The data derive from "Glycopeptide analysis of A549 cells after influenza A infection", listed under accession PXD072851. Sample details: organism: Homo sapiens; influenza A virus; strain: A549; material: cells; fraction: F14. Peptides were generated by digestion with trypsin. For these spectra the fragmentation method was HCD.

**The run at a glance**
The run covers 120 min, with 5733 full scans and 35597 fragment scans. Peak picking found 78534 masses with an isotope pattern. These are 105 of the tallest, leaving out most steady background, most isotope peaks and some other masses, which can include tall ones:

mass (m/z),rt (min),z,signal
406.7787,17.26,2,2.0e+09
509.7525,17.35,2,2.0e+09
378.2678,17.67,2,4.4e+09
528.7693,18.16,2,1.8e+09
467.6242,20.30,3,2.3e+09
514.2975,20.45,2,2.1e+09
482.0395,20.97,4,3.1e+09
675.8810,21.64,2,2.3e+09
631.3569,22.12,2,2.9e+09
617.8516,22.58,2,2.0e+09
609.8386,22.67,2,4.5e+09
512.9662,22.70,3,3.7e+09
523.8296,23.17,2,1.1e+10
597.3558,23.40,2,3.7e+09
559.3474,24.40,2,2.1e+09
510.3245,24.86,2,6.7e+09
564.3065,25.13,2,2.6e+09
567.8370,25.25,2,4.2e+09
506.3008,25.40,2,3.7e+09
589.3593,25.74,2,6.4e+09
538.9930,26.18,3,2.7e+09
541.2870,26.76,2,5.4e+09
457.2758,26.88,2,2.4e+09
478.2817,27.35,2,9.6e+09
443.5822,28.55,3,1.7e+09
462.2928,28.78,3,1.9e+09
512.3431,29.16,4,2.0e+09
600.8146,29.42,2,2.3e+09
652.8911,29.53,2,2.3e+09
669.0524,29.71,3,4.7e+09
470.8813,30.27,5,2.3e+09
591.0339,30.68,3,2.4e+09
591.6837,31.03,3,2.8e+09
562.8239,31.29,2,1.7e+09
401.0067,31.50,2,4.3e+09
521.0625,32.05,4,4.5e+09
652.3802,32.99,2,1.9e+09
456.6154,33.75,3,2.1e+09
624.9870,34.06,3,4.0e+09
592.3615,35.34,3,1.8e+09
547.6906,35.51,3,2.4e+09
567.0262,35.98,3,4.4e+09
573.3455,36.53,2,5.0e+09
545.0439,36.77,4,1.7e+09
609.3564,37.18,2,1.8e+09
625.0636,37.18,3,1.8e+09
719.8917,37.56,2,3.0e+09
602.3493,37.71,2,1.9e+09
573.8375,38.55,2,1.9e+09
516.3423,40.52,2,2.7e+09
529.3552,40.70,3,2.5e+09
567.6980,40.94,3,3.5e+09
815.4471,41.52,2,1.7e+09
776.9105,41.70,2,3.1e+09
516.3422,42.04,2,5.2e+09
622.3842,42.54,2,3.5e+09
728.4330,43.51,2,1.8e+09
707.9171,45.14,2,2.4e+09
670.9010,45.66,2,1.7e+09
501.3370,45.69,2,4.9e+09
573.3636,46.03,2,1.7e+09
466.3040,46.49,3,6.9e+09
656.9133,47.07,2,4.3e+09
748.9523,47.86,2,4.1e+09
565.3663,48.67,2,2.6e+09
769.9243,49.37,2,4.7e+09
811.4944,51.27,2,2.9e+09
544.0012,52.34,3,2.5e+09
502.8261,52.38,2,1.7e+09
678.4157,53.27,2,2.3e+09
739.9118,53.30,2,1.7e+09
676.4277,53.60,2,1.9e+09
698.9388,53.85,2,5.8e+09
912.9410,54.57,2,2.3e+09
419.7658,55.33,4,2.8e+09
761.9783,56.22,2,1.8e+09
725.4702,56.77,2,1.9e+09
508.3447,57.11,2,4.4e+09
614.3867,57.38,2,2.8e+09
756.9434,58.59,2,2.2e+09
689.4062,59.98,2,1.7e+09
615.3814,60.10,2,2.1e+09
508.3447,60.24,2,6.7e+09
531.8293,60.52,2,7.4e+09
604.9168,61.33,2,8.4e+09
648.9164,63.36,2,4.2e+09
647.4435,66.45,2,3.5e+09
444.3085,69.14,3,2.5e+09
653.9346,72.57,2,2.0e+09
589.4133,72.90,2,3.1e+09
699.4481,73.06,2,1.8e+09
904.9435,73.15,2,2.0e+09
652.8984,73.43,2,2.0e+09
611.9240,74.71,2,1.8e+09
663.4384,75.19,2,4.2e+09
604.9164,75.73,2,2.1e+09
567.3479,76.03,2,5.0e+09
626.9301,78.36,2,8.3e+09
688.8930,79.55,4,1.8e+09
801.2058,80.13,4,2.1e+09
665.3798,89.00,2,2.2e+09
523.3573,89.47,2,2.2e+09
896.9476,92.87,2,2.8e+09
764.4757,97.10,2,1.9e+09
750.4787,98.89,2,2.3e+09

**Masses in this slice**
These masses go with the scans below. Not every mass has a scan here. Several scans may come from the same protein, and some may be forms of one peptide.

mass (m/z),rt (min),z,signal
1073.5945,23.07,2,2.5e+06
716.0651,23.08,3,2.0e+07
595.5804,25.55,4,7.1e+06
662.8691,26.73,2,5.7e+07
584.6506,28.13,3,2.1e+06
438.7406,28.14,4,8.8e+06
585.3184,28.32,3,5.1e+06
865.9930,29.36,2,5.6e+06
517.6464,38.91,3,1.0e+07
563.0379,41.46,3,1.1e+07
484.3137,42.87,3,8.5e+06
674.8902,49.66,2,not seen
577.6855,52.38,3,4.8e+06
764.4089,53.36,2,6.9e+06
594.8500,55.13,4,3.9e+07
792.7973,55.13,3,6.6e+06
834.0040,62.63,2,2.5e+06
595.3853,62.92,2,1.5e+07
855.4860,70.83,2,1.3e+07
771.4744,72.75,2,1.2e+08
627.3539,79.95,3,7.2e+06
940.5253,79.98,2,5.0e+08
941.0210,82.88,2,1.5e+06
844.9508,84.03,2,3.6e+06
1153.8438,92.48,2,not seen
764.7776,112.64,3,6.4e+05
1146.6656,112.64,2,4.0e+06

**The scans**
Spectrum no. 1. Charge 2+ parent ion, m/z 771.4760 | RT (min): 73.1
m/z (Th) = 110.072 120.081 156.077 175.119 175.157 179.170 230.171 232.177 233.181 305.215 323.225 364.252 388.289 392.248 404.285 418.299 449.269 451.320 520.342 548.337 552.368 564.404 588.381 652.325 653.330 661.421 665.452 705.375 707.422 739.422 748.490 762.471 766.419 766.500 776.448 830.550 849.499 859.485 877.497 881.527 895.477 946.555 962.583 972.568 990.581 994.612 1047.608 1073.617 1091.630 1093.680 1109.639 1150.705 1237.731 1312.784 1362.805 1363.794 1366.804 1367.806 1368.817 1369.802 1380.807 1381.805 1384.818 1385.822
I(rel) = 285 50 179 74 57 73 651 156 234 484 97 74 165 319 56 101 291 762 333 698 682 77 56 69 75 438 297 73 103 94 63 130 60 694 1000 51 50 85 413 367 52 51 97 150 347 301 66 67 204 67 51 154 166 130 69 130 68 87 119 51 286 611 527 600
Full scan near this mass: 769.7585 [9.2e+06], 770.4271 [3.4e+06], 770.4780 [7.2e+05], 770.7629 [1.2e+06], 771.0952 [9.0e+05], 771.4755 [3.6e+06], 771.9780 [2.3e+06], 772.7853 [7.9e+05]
Matched peaks:
451.320  y_1 +K(tmtpro)
552.368  y_2 +T
665.452  y_3 +L
766.500  y_4 +T
881.527  y_5 +D
994.612  y_6 +L
1093.680  y_7 +V
1150.705  y_8 +G
392.248  b_1 +(tmtpro)-S
449.269  b_2 +G
548.337  b_3 +V
661.421  b_4 +L
776.448  b_5 +D
877.497  b_6 +T
990.581  b_7 +L
1091.630  b_8 +T
748.490  y_4-H2O
859.485  b_6-H2O
972.568  b_7-H2O
1073.617  b_8-H2O
364.252  a_1
520.342  a_3
849.499  a_6
962.583  a_7
762.471  precursor-H2O++
305.215  cleaved tag
Possible peptides: {"(tmtpro)-SGVLDTLTK(tmtpro)": "99%"}
From: c-Myc-binding protein (MYCBP, Q99417)

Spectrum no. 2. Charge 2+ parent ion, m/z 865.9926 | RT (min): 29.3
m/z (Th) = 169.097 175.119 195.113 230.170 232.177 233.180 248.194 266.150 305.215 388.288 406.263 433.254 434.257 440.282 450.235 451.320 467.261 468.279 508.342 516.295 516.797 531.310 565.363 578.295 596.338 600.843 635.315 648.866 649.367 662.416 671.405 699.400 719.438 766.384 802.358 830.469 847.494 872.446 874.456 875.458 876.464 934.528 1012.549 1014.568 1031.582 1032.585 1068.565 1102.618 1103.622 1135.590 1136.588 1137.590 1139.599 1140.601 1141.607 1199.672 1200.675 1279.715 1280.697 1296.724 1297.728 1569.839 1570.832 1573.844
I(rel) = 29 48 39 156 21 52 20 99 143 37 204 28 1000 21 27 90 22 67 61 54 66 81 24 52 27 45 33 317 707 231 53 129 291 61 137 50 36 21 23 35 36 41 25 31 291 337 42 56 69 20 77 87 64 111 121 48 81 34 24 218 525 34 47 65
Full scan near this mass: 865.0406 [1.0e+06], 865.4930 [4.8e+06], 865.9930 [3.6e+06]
Matched peaks:
451.320  y_1 +K(tmtpro)
508.342  y_2 +G
565.363  y_3 +G
662.416  y_4 +P
719.438  y_5 +G
847.494  y_6 +Q
934.528  y_7 +S
1031.582  y_8 +P
516.295  y_8++
1102.618  y_9 +A
1199.672  y_10 +P
1296.724  y_11 +P
648.866  y_11++
434.257  b_1 +(tmtpro)-E
531.310  b_2 +P
699.400  b_4 +PA
1068.565  b_8
830.469  y_6-NH3
406.263  a_1
671.405  a_4
169.097  PA internal
195.113  PP internal
266.150  PPA internal
450.235  PPAPS internal
578.295  PPAPSQ internal
305.215  cleaved tag
516.797  y_8++ isotope
649.367  y_11++ isotope
1032.585  y_8 isotope
1103.622  y_9 isotope
1200.675  y_10 isotope
1297.728  y_11 isotope
Possible peptides: {"(tmtpro)-EPPAPSQGPGGK(tmtpro) isolated at M+1": "99%"}
From: mRNA export factor GLE1 (GLE1, Q53GS7)

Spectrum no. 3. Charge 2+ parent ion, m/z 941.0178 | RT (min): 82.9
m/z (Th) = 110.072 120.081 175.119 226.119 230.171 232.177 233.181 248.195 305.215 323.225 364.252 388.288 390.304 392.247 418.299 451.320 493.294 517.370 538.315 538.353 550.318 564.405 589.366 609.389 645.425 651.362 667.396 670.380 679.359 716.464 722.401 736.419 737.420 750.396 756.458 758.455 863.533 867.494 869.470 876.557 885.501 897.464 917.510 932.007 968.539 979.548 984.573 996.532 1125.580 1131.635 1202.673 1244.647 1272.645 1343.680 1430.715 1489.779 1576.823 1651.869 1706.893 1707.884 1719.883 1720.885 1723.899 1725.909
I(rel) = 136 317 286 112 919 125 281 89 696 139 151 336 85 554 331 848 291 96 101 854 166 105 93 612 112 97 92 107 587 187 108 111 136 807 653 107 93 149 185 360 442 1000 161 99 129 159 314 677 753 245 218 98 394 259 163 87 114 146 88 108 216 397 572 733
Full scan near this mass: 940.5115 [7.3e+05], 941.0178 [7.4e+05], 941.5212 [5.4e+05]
Matched peaks:
451.320  y_1 +K(tmtpro)
538.353  y_2 +S
609.389  y_3 +A
756.458  y_4 +F
885.501  y_5 +Q(deam)
984.573  y_6 +V
1131.635  y_7 +F
1202.673  y_8 +A
1489.779  y_11 +TGE
392.247  b_1 +(tmtpro)-S
493.294  b_2 +T
550.318  b_3 +G
679.359  b_4 +E
750.396  b_5 +A
897.464  b_6 +F
996.532  b_7 +V
1125.580  b_8 +Q(deam)
1272.645  b_9 +F
1343.680  b_10 +A
1430.715  b_11 +S
867.494  y_5-H2O
364.252  a_1
651.362  a_4
722.401  a_5
869.470  a_6
968.539  a_7
1244.647  a_9
932.007  precursor-H2O++
120.081  imm F
305.215  cleaved tag
Possible peptides: {"(tmtpro)-STGEAFVQ(deam)FASK(tmtpro)": "99%"}
From: Heterogeneous nuclear ribonucleoprotein H3 (HNRNPH3, P31942)

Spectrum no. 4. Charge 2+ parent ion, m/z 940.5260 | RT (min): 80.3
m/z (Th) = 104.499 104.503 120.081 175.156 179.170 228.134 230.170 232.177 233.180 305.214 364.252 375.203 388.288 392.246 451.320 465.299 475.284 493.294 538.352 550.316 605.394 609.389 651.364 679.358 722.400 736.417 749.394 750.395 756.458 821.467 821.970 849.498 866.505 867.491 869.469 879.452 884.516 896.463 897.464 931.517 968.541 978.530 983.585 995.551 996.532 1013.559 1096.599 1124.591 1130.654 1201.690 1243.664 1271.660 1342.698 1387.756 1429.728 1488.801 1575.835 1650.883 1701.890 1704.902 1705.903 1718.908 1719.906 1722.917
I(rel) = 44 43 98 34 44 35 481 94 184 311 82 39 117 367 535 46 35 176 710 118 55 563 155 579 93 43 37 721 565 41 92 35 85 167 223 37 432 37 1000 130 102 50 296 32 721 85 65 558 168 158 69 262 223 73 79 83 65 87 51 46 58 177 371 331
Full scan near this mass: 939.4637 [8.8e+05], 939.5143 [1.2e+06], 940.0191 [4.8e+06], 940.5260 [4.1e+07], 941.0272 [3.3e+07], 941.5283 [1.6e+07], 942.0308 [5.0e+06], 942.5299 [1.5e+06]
Against scan 3, this peptide measures about 0.98 Da lighter. The peaks in common include that scan's b_4, b_5, b_6, b_7, y_1, y_2, y_3 and y_4. Moved by the same mass: scan 3's b_8 to 1124.591, b_9 to 1271.660, b_10 to 1342.698, b_11 to 1429.728, y_5 to 884.516.
Matched peaks:
451.320  y_1 +K(tmtpro)
538.352  y_2 +S
609.389  y_3 +A
756.458  y_4 +F
884.516  y_5 +Q
983.585  y_6 +V
1130.654  y_7 +F
1201.690  y_8 +A
1387.756  y_10 +GE
1488.801  y_11 +T
392.246  b_1 +(tmtpro)-S
493.294  b_2 +T
550.316  b_3 +G
679.358  b_4 +E
750.395  b_5 +A
897.464  b_6 +F
996.532  b_7 +V
1124.591  b_8 +Q
1271.660  b_9 +F
1342.698  b_10 +A
1429.728  b_11 +S
866.505  y_5-H2O
867.491  y_5-NH3
475.284  b_2-H2O
879.452  b_6-H2O
978.530  b_7-H2O
364.252  a_1
465.299  a_2
651.364  a_4
722.400  a_5
869.469  a_6
968.541  a_7
1096.599  a_8
1243.664  a_9
931.517  precursor-H2O++
228.134  VQ internal
375.203  FVQ internal
120.081  imm F
305.214  cleaved tag
Possible peptides: {"(tmtpro)-STGEAFVQFASK(tmtpro)": "99%"}
From: Heterogeneous nuclear ribonucleoprotein H3 (HNRNPH3, P31942)

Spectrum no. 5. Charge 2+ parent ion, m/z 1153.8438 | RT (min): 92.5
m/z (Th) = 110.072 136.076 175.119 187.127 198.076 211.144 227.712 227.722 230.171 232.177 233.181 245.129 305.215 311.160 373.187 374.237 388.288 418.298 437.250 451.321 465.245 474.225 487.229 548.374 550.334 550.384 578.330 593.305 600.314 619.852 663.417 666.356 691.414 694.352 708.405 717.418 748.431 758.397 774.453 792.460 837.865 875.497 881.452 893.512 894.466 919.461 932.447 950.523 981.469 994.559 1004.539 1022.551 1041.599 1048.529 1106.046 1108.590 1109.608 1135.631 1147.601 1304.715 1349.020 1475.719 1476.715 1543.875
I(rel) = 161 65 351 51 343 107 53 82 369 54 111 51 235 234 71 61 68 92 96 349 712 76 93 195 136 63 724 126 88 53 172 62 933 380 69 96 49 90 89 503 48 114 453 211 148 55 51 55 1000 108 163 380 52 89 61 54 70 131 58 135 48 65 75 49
Matched peaks: none
Possible peptides: no peptide assigned

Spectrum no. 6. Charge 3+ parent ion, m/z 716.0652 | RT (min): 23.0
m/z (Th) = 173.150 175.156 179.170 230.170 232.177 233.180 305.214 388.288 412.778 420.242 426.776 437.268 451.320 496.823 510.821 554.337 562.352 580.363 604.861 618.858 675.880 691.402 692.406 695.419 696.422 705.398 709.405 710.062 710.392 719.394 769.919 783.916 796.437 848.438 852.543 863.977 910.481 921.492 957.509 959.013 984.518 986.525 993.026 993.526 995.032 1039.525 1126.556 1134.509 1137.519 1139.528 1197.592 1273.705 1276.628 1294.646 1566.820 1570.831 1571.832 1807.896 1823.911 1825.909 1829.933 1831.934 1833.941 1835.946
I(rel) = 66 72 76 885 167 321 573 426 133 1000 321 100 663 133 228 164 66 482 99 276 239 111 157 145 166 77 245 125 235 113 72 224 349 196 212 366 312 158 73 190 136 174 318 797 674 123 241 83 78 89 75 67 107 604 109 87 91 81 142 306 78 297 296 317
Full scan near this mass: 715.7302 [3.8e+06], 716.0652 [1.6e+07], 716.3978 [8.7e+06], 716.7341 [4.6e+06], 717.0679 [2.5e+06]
Matched peaks:
451.320  y_1 +K(tmtpro)
580.363  y_2 +E
709.405  y_3 +E
796.437  y_4 +S
910.481  y_5 +N
1039.525  y_6 +E
1126.556  y_7 +S
1197.592  y_8 +A
1294.646  y_9 +P
863.977  y_10++ +K(tmtpro)
420.242  b_1 +(tmtpro)-D
852.543  b_2 +K(tmtpro)
426.776  b_2++
510.821  b_4++ +PA
554.337  b_5++ +S
618.858  b_6++ +E
675.880  b_7++ +N
719.394  b_8++ +S
1566.820  b_9 +E
783.916  b_9++
848.438  b_10++ +E
562.352  y_2-H2O
1276.628  y_9-H2O
710.062  precursor-H2O+++
710.392  precursor-NH3+++
305.214  cleaved tag
Possible peptides: {"(tmtpro)-DK(tmtpro)PASENSEEK(tmtpro)": "99%"}
From: AT-rich interactive domain-containing protein 1A (ARID1A, O14497)

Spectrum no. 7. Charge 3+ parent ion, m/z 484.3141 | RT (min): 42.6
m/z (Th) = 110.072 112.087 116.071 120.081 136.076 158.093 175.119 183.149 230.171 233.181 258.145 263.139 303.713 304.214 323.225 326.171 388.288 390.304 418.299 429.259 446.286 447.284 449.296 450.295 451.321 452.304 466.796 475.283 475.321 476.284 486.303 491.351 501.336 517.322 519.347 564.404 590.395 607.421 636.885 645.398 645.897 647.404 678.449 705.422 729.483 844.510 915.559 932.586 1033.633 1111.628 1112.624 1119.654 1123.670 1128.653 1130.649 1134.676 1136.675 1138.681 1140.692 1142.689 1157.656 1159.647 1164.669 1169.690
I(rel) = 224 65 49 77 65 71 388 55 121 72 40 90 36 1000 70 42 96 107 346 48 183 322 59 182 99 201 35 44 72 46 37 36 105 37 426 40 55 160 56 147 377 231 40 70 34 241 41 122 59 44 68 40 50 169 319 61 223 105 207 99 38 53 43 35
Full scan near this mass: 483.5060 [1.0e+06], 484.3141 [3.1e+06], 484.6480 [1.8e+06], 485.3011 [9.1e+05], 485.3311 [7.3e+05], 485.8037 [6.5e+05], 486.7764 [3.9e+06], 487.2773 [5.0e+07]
Matched peaks:
175.119  y_1 +R
607.421  y_2 +K(tmtpro)
304.214  y_2++
932.586  y_5 +PID
466.796  y_5++
1033.633  y_6 +T
517.322  y_6++
418.299  b_1 +(tmtpro)-L
519.347  b_2 +T
729.483  b_4 +PI
844.510  b_5 +D
158.093  y_1-NH3
590.395  y_2-NH3
705.422  y_3-NH3
915.559  y_5-NH3
501.336  b_2-H2O
390.304  a_1
491.351  a_2
326.171  PID internal
112.087  imm R-NH3
Possible peptides: {"(tmtpro)-LTPIDK(tmtpro)R": "98%"}
From: Transcription intermediary factor 1-alpha (TRIM24, O15164)

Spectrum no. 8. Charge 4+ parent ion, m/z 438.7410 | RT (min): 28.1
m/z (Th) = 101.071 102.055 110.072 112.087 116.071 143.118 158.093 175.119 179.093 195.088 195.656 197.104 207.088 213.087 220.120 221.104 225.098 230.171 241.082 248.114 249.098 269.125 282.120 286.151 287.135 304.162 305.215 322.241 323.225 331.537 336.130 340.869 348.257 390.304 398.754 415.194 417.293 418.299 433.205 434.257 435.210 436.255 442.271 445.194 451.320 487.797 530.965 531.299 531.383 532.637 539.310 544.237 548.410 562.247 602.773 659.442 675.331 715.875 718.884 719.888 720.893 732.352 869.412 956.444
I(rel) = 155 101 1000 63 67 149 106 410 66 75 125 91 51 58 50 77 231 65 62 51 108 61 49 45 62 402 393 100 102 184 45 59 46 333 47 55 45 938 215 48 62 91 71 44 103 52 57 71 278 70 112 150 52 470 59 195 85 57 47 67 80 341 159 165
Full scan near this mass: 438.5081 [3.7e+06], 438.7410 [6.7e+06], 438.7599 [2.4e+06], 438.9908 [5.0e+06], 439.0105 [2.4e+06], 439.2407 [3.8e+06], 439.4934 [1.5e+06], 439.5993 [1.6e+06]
Matched peaks:
175.119  y_1 +R
304.162  y_2 +E
433.205  y_3 +E
562.247  y_4 +E
675.331  y_5 +I
732.352  y_6 +G
869.412  y_7 +H
435.210  y_7++
956.444  y_8 +S
418.299  b_1 +(tmtpro)-I
531.383  b_2 +L
659.442  b_3 +Q
398.754  b_4++ +H
442.271  b_5++ +S
340.869  b_6+++ +H
539.310  b_7++ +G
158.093  y_1-NH3
286.151  y_2-H2O
287.135  y_2-NH3
415.194  y_3-H2O
544.237  y_4-H2O
602.773  y_10-NH3++
390.304  a_1
195.088  HG internal
197.104  HS-CO internal
207.088  HS-H2O internal
225.098  HS internal
282.120  SHG internal
101.071  imm Q
102.055  imm E
110.072  imm H
112.087  imm R-NH3
305.215  cleaved tag
Possible peptides: {"(tmtpro)-ILQHSHGIEEER": "99%"}
From: Rho guanine nucleotide exchange factor 2 (ARHGEF2, Q92974)

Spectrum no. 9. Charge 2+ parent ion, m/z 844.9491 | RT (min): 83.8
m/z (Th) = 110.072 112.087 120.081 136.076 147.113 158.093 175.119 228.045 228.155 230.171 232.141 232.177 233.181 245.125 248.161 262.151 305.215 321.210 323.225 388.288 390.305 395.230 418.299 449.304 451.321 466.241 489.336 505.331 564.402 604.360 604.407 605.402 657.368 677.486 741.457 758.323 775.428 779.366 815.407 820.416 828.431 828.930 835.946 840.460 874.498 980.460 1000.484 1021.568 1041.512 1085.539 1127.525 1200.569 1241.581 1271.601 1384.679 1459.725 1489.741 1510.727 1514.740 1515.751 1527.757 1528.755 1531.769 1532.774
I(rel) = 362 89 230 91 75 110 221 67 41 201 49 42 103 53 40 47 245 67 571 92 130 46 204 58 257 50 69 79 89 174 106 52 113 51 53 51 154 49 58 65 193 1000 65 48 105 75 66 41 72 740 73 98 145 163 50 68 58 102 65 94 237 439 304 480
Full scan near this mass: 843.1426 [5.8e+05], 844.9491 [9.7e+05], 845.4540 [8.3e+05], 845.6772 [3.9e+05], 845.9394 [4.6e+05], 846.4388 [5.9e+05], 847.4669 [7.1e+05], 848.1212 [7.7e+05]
Matched peaks:
175.119  y_1 +R
262.151  y_2 +S
466.241  y_4 +GF
815.407  y_7 +FTT
1085.539  y_10 +GNV
1200.569  y_11 +D
1271.601  y_12 +A
418.299  b_1 +(tmtpro)-L
489.336  b_2 +A
604.360  b_3 +D
775.428  b_5 +GN
874.498  b_6 +V
1021.568  b_7 +F
158.093  y_1-NH3
245.125  y_2-NH3
390.305  a_1
835.946  precursor-H2O++
112.087  imm R-NH3
120.081  imm F
305.215  cleaved tag
Possible peptides: {"(tmtpro)-LADGNVFTTGFSR": "99%"}
From: Coronin-1C (CORO1C, Q9ULV4)

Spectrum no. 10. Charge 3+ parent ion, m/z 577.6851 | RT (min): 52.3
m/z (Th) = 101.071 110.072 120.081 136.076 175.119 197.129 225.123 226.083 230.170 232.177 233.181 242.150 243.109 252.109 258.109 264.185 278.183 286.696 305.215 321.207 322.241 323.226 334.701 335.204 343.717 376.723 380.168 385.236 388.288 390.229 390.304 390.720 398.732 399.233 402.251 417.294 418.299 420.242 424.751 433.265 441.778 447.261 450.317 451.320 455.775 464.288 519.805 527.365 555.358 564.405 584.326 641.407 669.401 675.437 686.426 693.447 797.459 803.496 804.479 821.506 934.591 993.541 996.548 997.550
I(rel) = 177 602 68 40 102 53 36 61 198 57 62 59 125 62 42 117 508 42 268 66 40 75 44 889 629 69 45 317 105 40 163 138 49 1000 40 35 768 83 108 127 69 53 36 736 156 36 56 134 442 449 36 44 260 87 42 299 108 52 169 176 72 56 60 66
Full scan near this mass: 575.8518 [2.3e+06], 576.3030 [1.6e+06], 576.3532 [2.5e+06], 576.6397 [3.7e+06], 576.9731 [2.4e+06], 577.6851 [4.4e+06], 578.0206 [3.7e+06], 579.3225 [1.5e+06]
Matched peaks:
451.320  y_1 +K(tmtpro)
564.405  y_2 +L
693.447  y_3 +E
821.506  y_4 +Q
934.591  y_5 +L
418.299  b_1 +(tmtpro)-L
555.358  b_2 +H
278.183  b_2++
669.401  b_3 +N
335.204  b_3++
797.459  b_4 +Q
399.233  b_4++
455.775  b_5++ +L
519.805  b_6++ +Q
584.326  b_7++ +E
675.437  y_3-H2O
803.496  y_4-H2O
804.479  y_4-NH3
402.251  y_4-H2O++
390.229  b_4-H2O++
390.720  b_4-NH3++
447.261  b_5-NH3++
390.304  a_1
527.365  a_2
641.407  a_3
242.150  QL internal
243.109  NQ internal
252.109  HN internal
258.109  QE internal
380.168  HNQ internal
101.071  imm Q
110.072  imm H
305.215  cleaved tag
Possible peptides: {"(tmtpro)-LHNQLQELK(tmtpro)": "99%"}
From: Kinesin-like protein KIFC1 (KIFC1, Q9BW19)

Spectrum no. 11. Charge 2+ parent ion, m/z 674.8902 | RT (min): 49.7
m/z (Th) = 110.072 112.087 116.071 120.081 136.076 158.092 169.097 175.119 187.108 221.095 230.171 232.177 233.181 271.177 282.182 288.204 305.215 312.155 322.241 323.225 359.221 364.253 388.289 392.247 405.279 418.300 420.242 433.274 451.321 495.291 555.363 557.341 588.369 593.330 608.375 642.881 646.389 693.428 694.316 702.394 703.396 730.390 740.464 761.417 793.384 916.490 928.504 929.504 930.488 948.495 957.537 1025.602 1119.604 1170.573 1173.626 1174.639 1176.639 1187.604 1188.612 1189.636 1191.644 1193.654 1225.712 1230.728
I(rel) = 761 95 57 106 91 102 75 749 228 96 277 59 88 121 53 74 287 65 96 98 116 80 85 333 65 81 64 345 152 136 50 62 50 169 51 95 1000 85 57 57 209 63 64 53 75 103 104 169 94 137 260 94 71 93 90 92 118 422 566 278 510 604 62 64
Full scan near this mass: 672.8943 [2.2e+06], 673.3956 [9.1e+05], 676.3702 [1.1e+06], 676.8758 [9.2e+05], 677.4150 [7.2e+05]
Matched peaks:
175.119  y_1 +R
288.204  y_2 +L
646.389  y_6
761.417  y_7 +D
957.537  y_9 +PV
392.247  b_1 +(tmtpro)-S
588.369  b_3 +PV
703.396  b_4 +D
948.495  b_7 +SGT
158.092  y_1-NH3
271.177  y_2-NH3
930.488  b_7-H2O
364.253  a_1
312.155  PVD internal
112.087  imm R-NH3
305.215  cleaved tag
Possible peptides: {"(tmtpro)-SPVDSGTILR": "99%"}
From: Centromere protein F (CENPF, P49454)

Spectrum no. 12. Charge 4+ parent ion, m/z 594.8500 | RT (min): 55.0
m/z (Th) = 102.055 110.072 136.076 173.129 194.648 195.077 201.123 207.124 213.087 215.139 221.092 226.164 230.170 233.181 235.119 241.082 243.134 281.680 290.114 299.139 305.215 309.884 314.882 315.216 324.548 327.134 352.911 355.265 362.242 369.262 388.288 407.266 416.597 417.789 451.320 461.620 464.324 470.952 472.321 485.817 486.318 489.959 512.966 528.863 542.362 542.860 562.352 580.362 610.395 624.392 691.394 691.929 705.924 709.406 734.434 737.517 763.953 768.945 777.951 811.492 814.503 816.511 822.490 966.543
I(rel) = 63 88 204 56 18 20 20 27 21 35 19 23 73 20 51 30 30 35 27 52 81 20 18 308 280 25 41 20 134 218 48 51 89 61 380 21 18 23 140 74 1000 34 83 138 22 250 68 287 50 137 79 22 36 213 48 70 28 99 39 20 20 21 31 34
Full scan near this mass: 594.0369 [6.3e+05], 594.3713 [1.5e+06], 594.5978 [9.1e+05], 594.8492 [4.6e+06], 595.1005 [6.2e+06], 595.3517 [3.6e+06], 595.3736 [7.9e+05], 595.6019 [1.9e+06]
Matched peaks:
451.320  y_1 +K(tmtpro)
226.164  y_1++
580.362  y_2 +E
709.406  y_3 +E
822.490  y_4 +L
966.543  y_6 +GS
737.517  b_1 +(tmtpro)-K(tmtpro)
369.262  b_1++
417.789  b_2++ +P
486.318  b_3++ +H
324.548  b_3+++
542.860  b_4++ +I
362.242  b_4+++
624.392  b_5++ +Y
416.597  b_5+++
705.924  b_6++ +Y
470.952  b_6+++
734.434  b_7++ +G
489.959  b_7+++
777.951  b_8++ +S
562.352  y_2-H2O
281.680  y_2-H2O++
691.394  y_3-H2O
768.945  b_8-H2O++
173.129  SL-CO internal
201.123  SL internal
207.124  PH-CO internal
215.139  LE-CO internal
221.092  YG internal
235.119  PH internal
243.134  LE internal
299.139  YY-CO internal
327.134  YY internal
102.055  imm E
110.072  imm H
136.076  imm Y
305.215  cleaved tag
Possible peptides: {"(tmtpro)-K(tmtpro)PHIYYGSLEEK(tmtpro)": "99%"}
From: U4/U6 small nuclear ribonucleoprotein Prp4 (PRPF4, O43172)

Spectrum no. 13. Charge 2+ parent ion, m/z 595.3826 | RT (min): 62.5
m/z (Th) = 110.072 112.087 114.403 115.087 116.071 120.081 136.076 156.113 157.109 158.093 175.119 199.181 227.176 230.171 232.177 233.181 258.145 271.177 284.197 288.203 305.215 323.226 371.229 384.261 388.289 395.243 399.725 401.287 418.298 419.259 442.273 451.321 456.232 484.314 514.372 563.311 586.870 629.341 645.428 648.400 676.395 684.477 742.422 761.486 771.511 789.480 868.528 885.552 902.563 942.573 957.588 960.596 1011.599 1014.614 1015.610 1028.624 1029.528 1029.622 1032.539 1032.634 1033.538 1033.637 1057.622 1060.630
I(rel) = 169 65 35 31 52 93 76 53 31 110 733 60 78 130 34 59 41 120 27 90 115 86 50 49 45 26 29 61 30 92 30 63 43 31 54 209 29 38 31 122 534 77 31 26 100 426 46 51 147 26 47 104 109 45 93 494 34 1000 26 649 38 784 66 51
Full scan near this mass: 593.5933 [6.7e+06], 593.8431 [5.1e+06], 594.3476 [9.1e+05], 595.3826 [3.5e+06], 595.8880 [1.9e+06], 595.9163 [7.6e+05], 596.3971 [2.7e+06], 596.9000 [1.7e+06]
Matched peaks:
175.119  y_1 +R
288.203  y_2 +L
401.287  y_3 +I
514.372  y_4 +I
684.477  y_6 +GI
771.511  y_7 +S
419.259  b_1 +(tmtpro)-N
563.311  b_3 +SG
676.395  b_4 +I
789.480  b_5 +I
902.563  b_6 +I
157.109  y_1-H2O
158.093  y_1-NH3
271.177  y_2-NH3
384.261  y_3-NH3
648.400  a_4
761.486  a_5
586.870  precursor-NH3++
258.145  SGI internal
284.197  GII internal
371.229  SGII internal
112.087  imm R-NH3
305.215  cleaved tag
Possible peptides: {"(tmtpro)-NSGIIILR": "99%"}
From: Copine-2 (CPNE2, Q96FN4)

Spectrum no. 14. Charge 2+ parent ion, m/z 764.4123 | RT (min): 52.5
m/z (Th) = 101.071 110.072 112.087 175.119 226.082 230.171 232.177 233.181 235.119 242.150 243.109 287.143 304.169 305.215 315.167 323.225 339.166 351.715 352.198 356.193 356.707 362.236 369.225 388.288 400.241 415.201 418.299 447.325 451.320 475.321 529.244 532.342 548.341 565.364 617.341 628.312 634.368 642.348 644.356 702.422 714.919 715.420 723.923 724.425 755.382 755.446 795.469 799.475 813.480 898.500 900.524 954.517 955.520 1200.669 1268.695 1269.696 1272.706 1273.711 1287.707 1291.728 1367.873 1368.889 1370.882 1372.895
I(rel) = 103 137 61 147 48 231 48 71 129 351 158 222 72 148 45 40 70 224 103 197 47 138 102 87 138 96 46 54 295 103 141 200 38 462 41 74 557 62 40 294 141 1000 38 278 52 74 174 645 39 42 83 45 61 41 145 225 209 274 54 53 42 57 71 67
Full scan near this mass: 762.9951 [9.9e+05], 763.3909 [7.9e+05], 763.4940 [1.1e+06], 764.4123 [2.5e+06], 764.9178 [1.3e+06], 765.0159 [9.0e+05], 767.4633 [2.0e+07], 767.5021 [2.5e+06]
Matched peaks:
451.320  y_1 +K(tmtpro)
565.364  y_2 +N
702.422  y_3 +H
799.475  y_4 +P
900.524  y_5 +T
287.143  b_2 +(ac)-ML
415.201  b_3 +Q
529.244  b_4 +N
628.312  b_5 +V
548.341  y_2-NH3
315.167  NVT internal
356.193  LQN internal
101.071  imm Q
110.072  imm H
305.215  cleaved tag
Possible peptides: {"(ac)-MLQNVTPHNK(tmtpro)": "90%"}
From: Bromodomain-containing protein 2 (BRD2, P25440)

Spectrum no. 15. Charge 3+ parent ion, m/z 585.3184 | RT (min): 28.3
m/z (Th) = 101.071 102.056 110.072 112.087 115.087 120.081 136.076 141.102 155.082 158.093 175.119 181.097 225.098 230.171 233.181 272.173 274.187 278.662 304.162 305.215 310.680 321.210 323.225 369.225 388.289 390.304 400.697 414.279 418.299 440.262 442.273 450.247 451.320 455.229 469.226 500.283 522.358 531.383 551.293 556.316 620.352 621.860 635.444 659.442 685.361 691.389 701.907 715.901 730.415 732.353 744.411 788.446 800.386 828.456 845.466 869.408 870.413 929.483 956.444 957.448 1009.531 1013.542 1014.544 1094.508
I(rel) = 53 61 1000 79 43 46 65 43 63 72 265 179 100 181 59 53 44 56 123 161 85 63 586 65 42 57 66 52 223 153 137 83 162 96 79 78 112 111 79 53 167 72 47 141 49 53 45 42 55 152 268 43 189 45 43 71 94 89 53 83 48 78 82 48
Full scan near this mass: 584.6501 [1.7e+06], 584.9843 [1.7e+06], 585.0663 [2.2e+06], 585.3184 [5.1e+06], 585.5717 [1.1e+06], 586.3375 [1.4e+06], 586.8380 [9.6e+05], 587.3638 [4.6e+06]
Matched peaks:
175.119  y_1 +R
304.162  y_2 +E
732.353  y_6
869.408  y_7 +H
956.444  y_8 +S
418.299  b_1 +(tmtpro)-I
531.383  b_2 +L
659.442  b_3 +Q
442.273  b_5++ +HS
158.093  y_1-NH3
390.304  a_1
101.071  imm Q
102.056  imm E
110.072  imm H
112.087  imm R-NH3
305.215  cleaved tag
870.413  y_7 isotope
957.448  y_8 isotope
Possible peptides: {"(tmtpro)-ILQHSHGIEEER isolated at M+2": "99%"}
From: Rho guanine nucleotide exchange factor 2 (ARHGEF2, Q92974)

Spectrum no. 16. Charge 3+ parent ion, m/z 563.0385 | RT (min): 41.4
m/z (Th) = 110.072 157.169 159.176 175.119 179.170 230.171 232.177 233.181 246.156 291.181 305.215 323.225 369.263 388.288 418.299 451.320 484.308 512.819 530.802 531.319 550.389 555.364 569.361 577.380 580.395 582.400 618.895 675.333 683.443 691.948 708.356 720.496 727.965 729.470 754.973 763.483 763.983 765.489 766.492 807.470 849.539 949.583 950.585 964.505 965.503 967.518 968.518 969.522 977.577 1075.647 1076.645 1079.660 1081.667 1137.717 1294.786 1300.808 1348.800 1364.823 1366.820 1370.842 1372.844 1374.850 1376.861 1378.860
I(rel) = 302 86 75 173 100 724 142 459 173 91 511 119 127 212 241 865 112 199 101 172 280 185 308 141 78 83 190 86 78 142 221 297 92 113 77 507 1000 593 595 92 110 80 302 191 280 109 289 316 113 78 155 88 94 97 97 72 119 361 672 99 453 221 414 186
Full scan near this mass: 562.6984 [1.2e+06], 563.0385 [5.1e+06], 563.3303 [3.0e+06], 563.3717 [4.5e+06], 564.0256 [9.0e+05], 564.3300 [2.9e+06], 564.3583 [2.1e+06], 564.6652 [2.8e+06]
Matched peaks:
451.320  y_1 +K(tmtpro)
550.389  y_2 +V
720.496  y_4 +GL
849.539  y_5 +E
950.585  y_6 +T
369.263  b_1++ +(tmtpro)-K(tmtpro)
484.308  b_3++ +TE
512.819  b_4++ +G
1137.717  b_5 +L
569.361  b_5++
618.895  b_6++ +V
305.215  cleaved tag
Possible peptides: {"(tmtpro)-K(tmtpro)TEGLVK(tmtpro)": "99%"}
From: Transcription intermediary factor 1-alpha (TRIM24, O15164)

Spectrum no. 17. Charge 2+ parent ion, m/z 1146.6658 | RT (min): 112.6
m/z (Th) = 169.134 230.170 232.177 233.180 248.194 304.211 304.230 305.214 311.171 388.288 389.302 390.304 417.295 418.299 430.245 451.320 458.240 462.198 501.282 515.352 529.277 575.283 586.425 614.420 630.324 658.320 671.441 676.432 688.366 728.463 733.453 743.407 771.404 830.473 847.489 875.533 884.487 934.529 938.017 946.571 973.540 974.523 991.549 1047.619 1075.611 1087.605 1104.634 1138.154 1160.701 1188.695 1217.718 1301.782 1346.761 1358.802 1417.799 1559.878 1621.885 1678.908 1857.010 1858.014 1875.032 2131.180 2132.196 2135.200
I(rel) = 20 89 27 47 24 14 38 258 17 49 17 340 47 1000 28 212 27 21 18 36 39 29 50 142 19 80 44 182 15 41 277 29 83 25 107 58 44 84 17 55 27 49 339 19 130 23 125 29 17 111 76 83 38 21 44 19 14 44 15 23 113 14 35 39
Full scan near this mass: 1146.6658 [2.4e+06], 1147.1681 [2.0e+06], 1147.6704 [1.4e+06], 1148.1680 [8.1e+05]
Matched peaks:
451.320  y_1 +K(tmtpro)
676.432  y_3 +PQ
733.453  y_4 +G
847.489  y_5 +N
934.529  y_6 +S
991.549  y_7 +G
1104.634  y_8 +I
1217.718  y_9 +L
1346.761  y_10 +E
1417.799  y_11 +A
1621.885  y_13 +GF
1678.908  y_14 +G
1875.032  y_16 +PV
938.017  y_16++
418.299  b_1 +(tmtpro)-L
515.352  b_2 +P
614.420  b_3 +V
671.441  b_4 +G
728.463  b_5 +G
875.533  b_6 +F
946.571  b_7 +A
1075.611  b_8 +E
1188.695  b_9 +L
1301.782  b_10 +I
1358.802  b_11 +G
1559.878  b_13 +SN
830.473  y_5-NH3
973.540  y_7-H2O
974.523  y_7-NH3
1087.605  y_8-NH3
1857.010  y_16-H2O
1858.014  y_16-NH3
390.304  a_1
586.425  a_3
1047.619  a_8
1160.701  a_9
1138.154  precursor-NH3++
311.171  PVGG internal
458.240  PVGGF internal
529.277  PVGGFA internal
305.214  cleaved tag
Possible peptides: {"(tmtpro)-LPVGGFAELIGSNGPQK(tmtpro)": "99%"}
From: NEDD4-like E3 ubiquitin-protein ligase WWP2 (WWP2, O00308)

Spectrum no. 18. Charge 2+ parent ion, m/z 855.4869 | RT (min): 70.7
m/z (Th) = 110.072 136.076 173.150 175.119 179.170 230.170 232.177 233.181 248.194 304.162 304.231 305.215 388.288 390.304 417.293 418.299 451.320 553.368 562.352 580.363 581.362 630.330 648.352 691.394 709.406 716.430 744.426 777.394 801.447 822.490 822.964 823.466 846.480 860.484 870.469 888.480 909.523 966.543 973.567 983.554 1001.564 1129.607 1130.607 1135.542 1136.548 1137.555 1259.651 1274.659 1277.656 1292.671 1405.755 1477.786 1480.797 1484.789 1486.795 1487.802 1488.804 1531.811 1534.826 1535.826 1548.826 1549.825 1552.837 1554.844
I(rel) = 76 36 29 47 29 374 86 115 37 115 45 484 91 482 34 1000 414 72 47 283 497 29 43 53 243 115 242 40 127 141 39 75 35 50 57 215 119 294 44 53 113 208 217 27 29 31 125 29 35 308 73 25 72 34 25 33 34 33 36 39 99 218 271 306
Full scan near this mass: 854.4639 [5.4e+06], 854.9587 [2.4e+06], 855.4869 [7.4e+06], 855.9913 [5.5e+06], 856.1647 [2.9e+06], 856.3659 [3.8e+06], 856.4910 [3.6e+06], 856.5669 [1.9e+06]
Against scan 12, this peptide measures about 666.41 Da lighter. Shared peaks include that scan's y_1, y_2, y_3, y_4 and y_6.
Matched peaks:
451.320  y_1 +K(tmtpro)
580.363  y_2 +E
709.406  y_3 +E
822.490  y_4 +L
909.523  y_5 +S
966.543  y_6 +G
1129.607  y_7 +Y
1292.671  y_8 +Y
418.299  b_1 +(tmtpro)-I
581.362  b_2 +Y
744.426  b_3 +Y
801.447  b_4 +G
888.480  b_5 +S
1001.564  b_6 +L
1130.607  b_7 +E
1259.651  b_8 +E
562.352  y_2-H2O
691.394  y_3-H2O
1274.659  y_8-H2O
870.469  b_5-H2O
983.554  b_6-H2O
390.304  a_1
553.368  a_2
716.430  a_3
860.484  a_5
973.567  a_6
846.480  precursor-H2O++
136.076  imm Y
305.215  cleaved tag
Possible peptides: {"(tmtpro)-IYYGSLEEK(tmtpro)": "99%"}
From: U4/U6 small nuclear ribonucleoprotein Prp4 (PRPF4, O43172)

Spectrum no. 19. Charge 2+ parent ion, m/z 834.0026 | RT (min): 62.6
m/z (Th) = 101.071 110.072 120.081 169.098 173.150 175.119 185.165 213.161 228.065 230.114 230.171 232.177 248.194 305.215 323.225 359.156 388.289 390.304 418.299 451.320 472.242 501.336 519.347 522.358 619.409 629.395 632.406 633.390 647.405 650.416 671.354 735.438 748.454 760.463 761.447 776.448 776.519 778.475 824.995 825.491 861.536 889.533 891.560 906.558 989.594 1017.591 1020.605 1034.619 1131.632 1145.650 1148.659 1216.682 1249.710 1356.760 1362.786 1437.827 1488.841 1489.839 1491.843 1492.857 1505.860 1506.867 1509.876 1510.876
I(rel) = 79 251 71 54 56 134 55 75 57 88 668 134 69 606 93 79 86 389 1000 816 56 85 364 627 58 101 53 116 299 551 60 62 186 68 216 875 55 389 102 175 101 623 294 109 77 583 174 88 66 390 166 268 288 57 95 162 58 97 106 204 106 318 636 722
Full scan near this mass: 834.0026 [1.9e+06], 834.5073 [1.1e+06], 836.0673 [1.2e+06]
Matched peaks:
451.320  y_1 +K(tmtpro)
522.358  y_2 +A
650.416  y_3 +Q
778.475  y_4 +Q
891.560  y_5 +L
1020.605  y_6 +E
1148.659  y_7 +Q
1249.710  y_8 +T
418.299  b_1 +(tmtpro)-L
519.347  b_2 +T
647.405  b_3 +Q
776.448  b_4 +E
889.533  b_5 +L
1017.591  b_6 +Q
1145.650  b_7 +Q
1216.682  b_8 +A
632.406  y_3-H2O
633.390  y_3-NH3
760.463  y_4-H2O
761.447  y_4-NH3
1131.632  y_7-NH3
501.336  b_2-H2O
629.395  b_3-H2O
390.304  a_1
619.409  a_3
748.454  a_4
861.536  a_5
989.594  a_6
824.995  precursor-H2O++
825.491  precursor-NH3++
230.114  TQ internal
359.156  TQE internal
472.242  TQEL internal
101.071  imm Q
305.215  cleaved tag
Possible peptides: {"(tmtpro)-LTQELQQAK(tmtpro)": "99%"}
From: Centromere protein F (CENPF, P49454)

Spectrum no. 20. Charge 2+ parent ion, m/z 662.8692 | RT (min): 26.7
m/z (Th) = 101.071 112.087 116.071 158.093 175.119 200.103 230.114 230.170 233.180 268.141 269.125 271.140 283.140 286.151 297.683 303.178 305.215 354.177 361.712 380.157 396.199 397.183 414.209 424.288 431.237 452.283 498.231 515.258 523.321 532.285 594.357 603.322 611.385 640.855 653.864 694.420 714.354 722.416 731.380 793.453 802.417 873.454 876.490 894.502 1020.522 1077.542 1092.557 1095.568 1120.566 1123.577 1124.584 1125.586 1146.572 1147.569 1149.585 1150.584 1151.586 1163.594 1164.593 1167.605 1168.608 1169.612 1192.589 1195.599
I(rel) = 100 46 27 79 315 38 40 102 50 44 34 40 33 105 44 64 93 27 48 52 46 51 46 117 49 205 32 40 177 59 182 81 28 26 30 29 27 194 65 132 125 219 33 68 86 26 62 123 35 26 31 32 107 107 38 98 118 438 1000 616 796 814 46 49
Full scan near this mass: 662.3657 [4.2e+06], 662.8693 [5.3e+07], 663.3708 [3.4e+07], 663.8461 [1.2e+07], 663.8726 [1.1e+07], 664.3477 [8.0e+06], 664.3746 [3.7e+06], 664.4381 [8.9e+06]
Matched peaks:
175.119  y_1 +R
303.178  y_2 +Q
431.237  y_3 +Q
532.285  y_4 +T
603.322  y_5 +A
731.380  y_6 +Q
802.417  y_7 +A
873.454  y_8 +A
452.283  b_1 +(tmtpro)-F
523.321  b_2 +A
594.357  b_3 +A
722.416  b_4 +Q
793.453  b_5 +A
894.502  b_6 +T
158.093  y_1-NH3
286.151  y_2-NH3
414.209  y_3-NH3
515.258  y_4-NH3
714.354  y_6-NH3
876.490  b_6-H2O
424.288  a_1
694.420  a_4
653.864  precursor-H2O++
271.140  AAQ internal
101.071  imm Q
112.087  imm R-NH3
305.215  cleaved tag
Possible peptides: {"(tmtpro)-FAAQATQQR": "99%"}
From: Copine-2 (CPNE2, Q96FN4)

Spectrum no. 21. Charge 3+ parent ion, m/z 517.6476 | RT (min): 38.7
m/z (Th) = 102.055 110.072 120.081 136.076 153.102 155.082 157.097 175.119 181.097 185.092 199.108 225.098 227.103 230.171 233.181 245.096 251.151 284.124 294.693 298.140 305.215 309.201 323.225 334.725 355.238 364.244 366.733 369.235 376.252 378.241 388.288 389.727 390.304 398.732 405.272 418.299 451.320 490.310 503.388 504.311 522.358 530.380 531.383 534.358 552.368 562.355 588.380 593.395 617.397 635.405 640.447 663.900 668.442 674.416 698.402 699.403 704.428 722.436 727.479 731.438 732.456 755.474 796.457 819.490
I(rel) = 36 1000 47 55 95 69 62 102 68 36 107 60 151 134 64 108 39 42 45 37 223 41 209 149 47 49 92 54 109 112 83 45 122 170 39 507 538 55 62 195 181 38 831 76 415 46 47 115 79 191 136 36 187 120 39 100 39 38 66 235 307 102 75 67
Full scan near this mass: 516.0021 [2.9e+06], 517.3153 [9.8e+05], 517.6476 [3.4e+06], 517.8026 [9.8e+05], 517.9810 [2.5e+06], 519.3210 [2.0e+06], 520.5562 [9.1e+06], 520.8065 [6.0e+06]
Matched peaks:
451.320  y_1 +K(tmtpro)
552.368  y_2 +T
699.403  y_3 +M(ox)
796.457  y_4 +P
398.732  y_4++
418.299  b_1 +(tmtpro)-L
531.383  b_2 +L
668.442  b_3 +H
334.725  b_3++
755.474  b_4 +S
378.241  b_4++
534.358  y_2-H2O
635.405  y_3-CH4SO
732.456  y_4-CH4SO
366.733  y_4-CH4SO++
389.727  y_4-H2O++
819.490  y_5-CH4SO
369.235  b_4-H2O++
390.304  a_1
503.388  a_2
640.447  a_3
727.479  a_4
157.097  SP-CO internal
185.092  SP internal
225.098  HS internal
245.096  PM(ox) internal
251.151  LH internal
110.072  imm H
305.215  cleaved tag
Possible peptides: {"(tmtpro)-LLHSPM(ox)TK(tmtpro)": "99%"}
From: Guanine nucleotide-binding protein-like 3-like protein (GNL3L, Q9NVN8)

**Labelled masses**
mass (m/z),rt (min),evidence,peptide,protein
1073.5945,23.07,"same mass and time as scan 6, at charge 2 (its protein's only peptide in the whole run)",(tmtpro)-DK(tmtpro)PASENSEEK(tmtpro),ARID1A (rests on one peptide)
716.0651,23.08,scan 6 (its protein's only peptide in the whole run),(tmtpro)-DK(tmtpro)PASENSEEK(tmtpro),ARID1A (rests on one peptide)
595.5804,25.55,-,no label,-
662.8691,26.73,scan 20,(tmtpro)-FAAQATQQR,CPNE2
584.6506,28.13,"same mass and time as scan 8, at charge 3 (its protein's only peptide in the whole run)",(tmtpro)-ILQHSHGIEEER,ARHGEF2 (rests on one peptide)
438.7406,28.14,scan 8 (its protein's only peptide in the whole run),(tmtpro)-ILQHSHGIEEER,ARHGEF2 (rests on one peptide)
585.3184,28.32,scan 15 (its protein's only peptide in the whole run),(tmtpro)-ILQHSHGIEEER isolated at M+2,ARHGEF2 (rests on one peptide)
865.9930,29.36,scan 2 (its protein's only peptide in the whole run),(tmtpro)-EPPAPSQGPGGK(tmtpro) isolated at M+1,GLE1 (rests on one peptide)
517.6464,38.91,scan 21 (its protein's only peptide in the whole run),(tmtpro)-LLHSPM(ox)TK(tmtpro),GNL3L (rests on one peptide)
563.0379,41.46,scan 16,(tmtpro)-K(tmtpro)TEGLVK(tmtpro),TRIM24
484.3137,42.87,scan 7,(tmtpro)-LTPIDK(tmtpro)R,TRIM24
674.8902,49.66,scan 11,(tmtpro)-SPVDSGTILR,CENPF
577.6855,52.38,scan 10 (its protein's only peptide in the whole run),(tmtpro)-LHNQLQELK(tmtpro),KIFC1 (rests on one peptide)
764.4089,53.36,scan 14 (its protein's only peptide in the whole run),(ac)-MLQNVTPHNK(tmtpro),BRD2 (rests on one peptide)
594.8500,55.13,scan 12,(tmtpro)-K(tmtpro)PHIYYGSLEEK(tmtpro),PRPF4
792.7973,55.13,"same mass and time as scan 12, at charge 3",(tmtpro)-K(tmtpro)PHIYYGSLEEK(tmtpro),PRPF4
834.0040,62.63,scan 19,(tmtpro)-LTQELQQAK(tmtpro),CENPF
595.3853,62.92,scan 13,(tmtpro)-NSGIIILR,CPNE2
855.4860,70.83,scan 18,(tmtpro)-IYYGSLEEK(tmtpro),PRPF4
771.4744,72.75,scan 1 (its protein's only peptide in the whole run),(tmtpro)-SGVLDTLTK(tmtpro),MYCBP (rests on one peptide)
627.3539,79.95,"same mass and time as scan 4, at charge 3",(tmtpro)-STGEAFVQFASK(tmtpro),HNRNPH3
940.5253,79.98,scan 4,(tmtpro)-STGEAFVQFASK(tmtpro),HNRNPH3
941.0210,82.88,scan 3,(tmtpro)-STGEAFVQ(deam)FASK(tmtpro),HNRNPH3
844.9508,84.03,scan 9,(tmtpro)-LADGNVFTTGFSR,CORO1C
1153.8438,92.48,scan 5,no label,-
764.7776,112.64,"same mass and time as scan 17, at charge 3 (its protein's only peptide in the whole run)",(tmtpro)-LPVGGFAELIGSNGPQK(tmtpro),WWP2 (rests on one peptide)
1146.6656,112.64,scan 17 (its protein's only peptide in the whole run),(tmtpro)-LPVGGFAELIGSNGPQK(tmtpro),WWP2 (rests on one peptide)

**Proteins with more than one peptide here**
- Scans 7 and 16: 2 peptides of Transcription intermediary factor 1-alpha (TRIM24, O15164). These scans cover residues 893-906 of its 1050 residues.
- Scans 11 and 19: 2 peptides of Centromere protein F (CENPF, P49454). These scans cover residues 421-429 and 3054-3063 of its 3114 residues.
- Scans 12 and 18: 2 peptides of U4/U6 small nuclear ribonucleoprotein Prp4 (PRPF4, O43172). These scans cover residues 27-38 of its 522 residues.
- Scans 13 and 20: 2 peptides of Copine-2 (CPNE2, Q96FN4). These scans cover residues 279-286 and 423-431 of its 548 residues.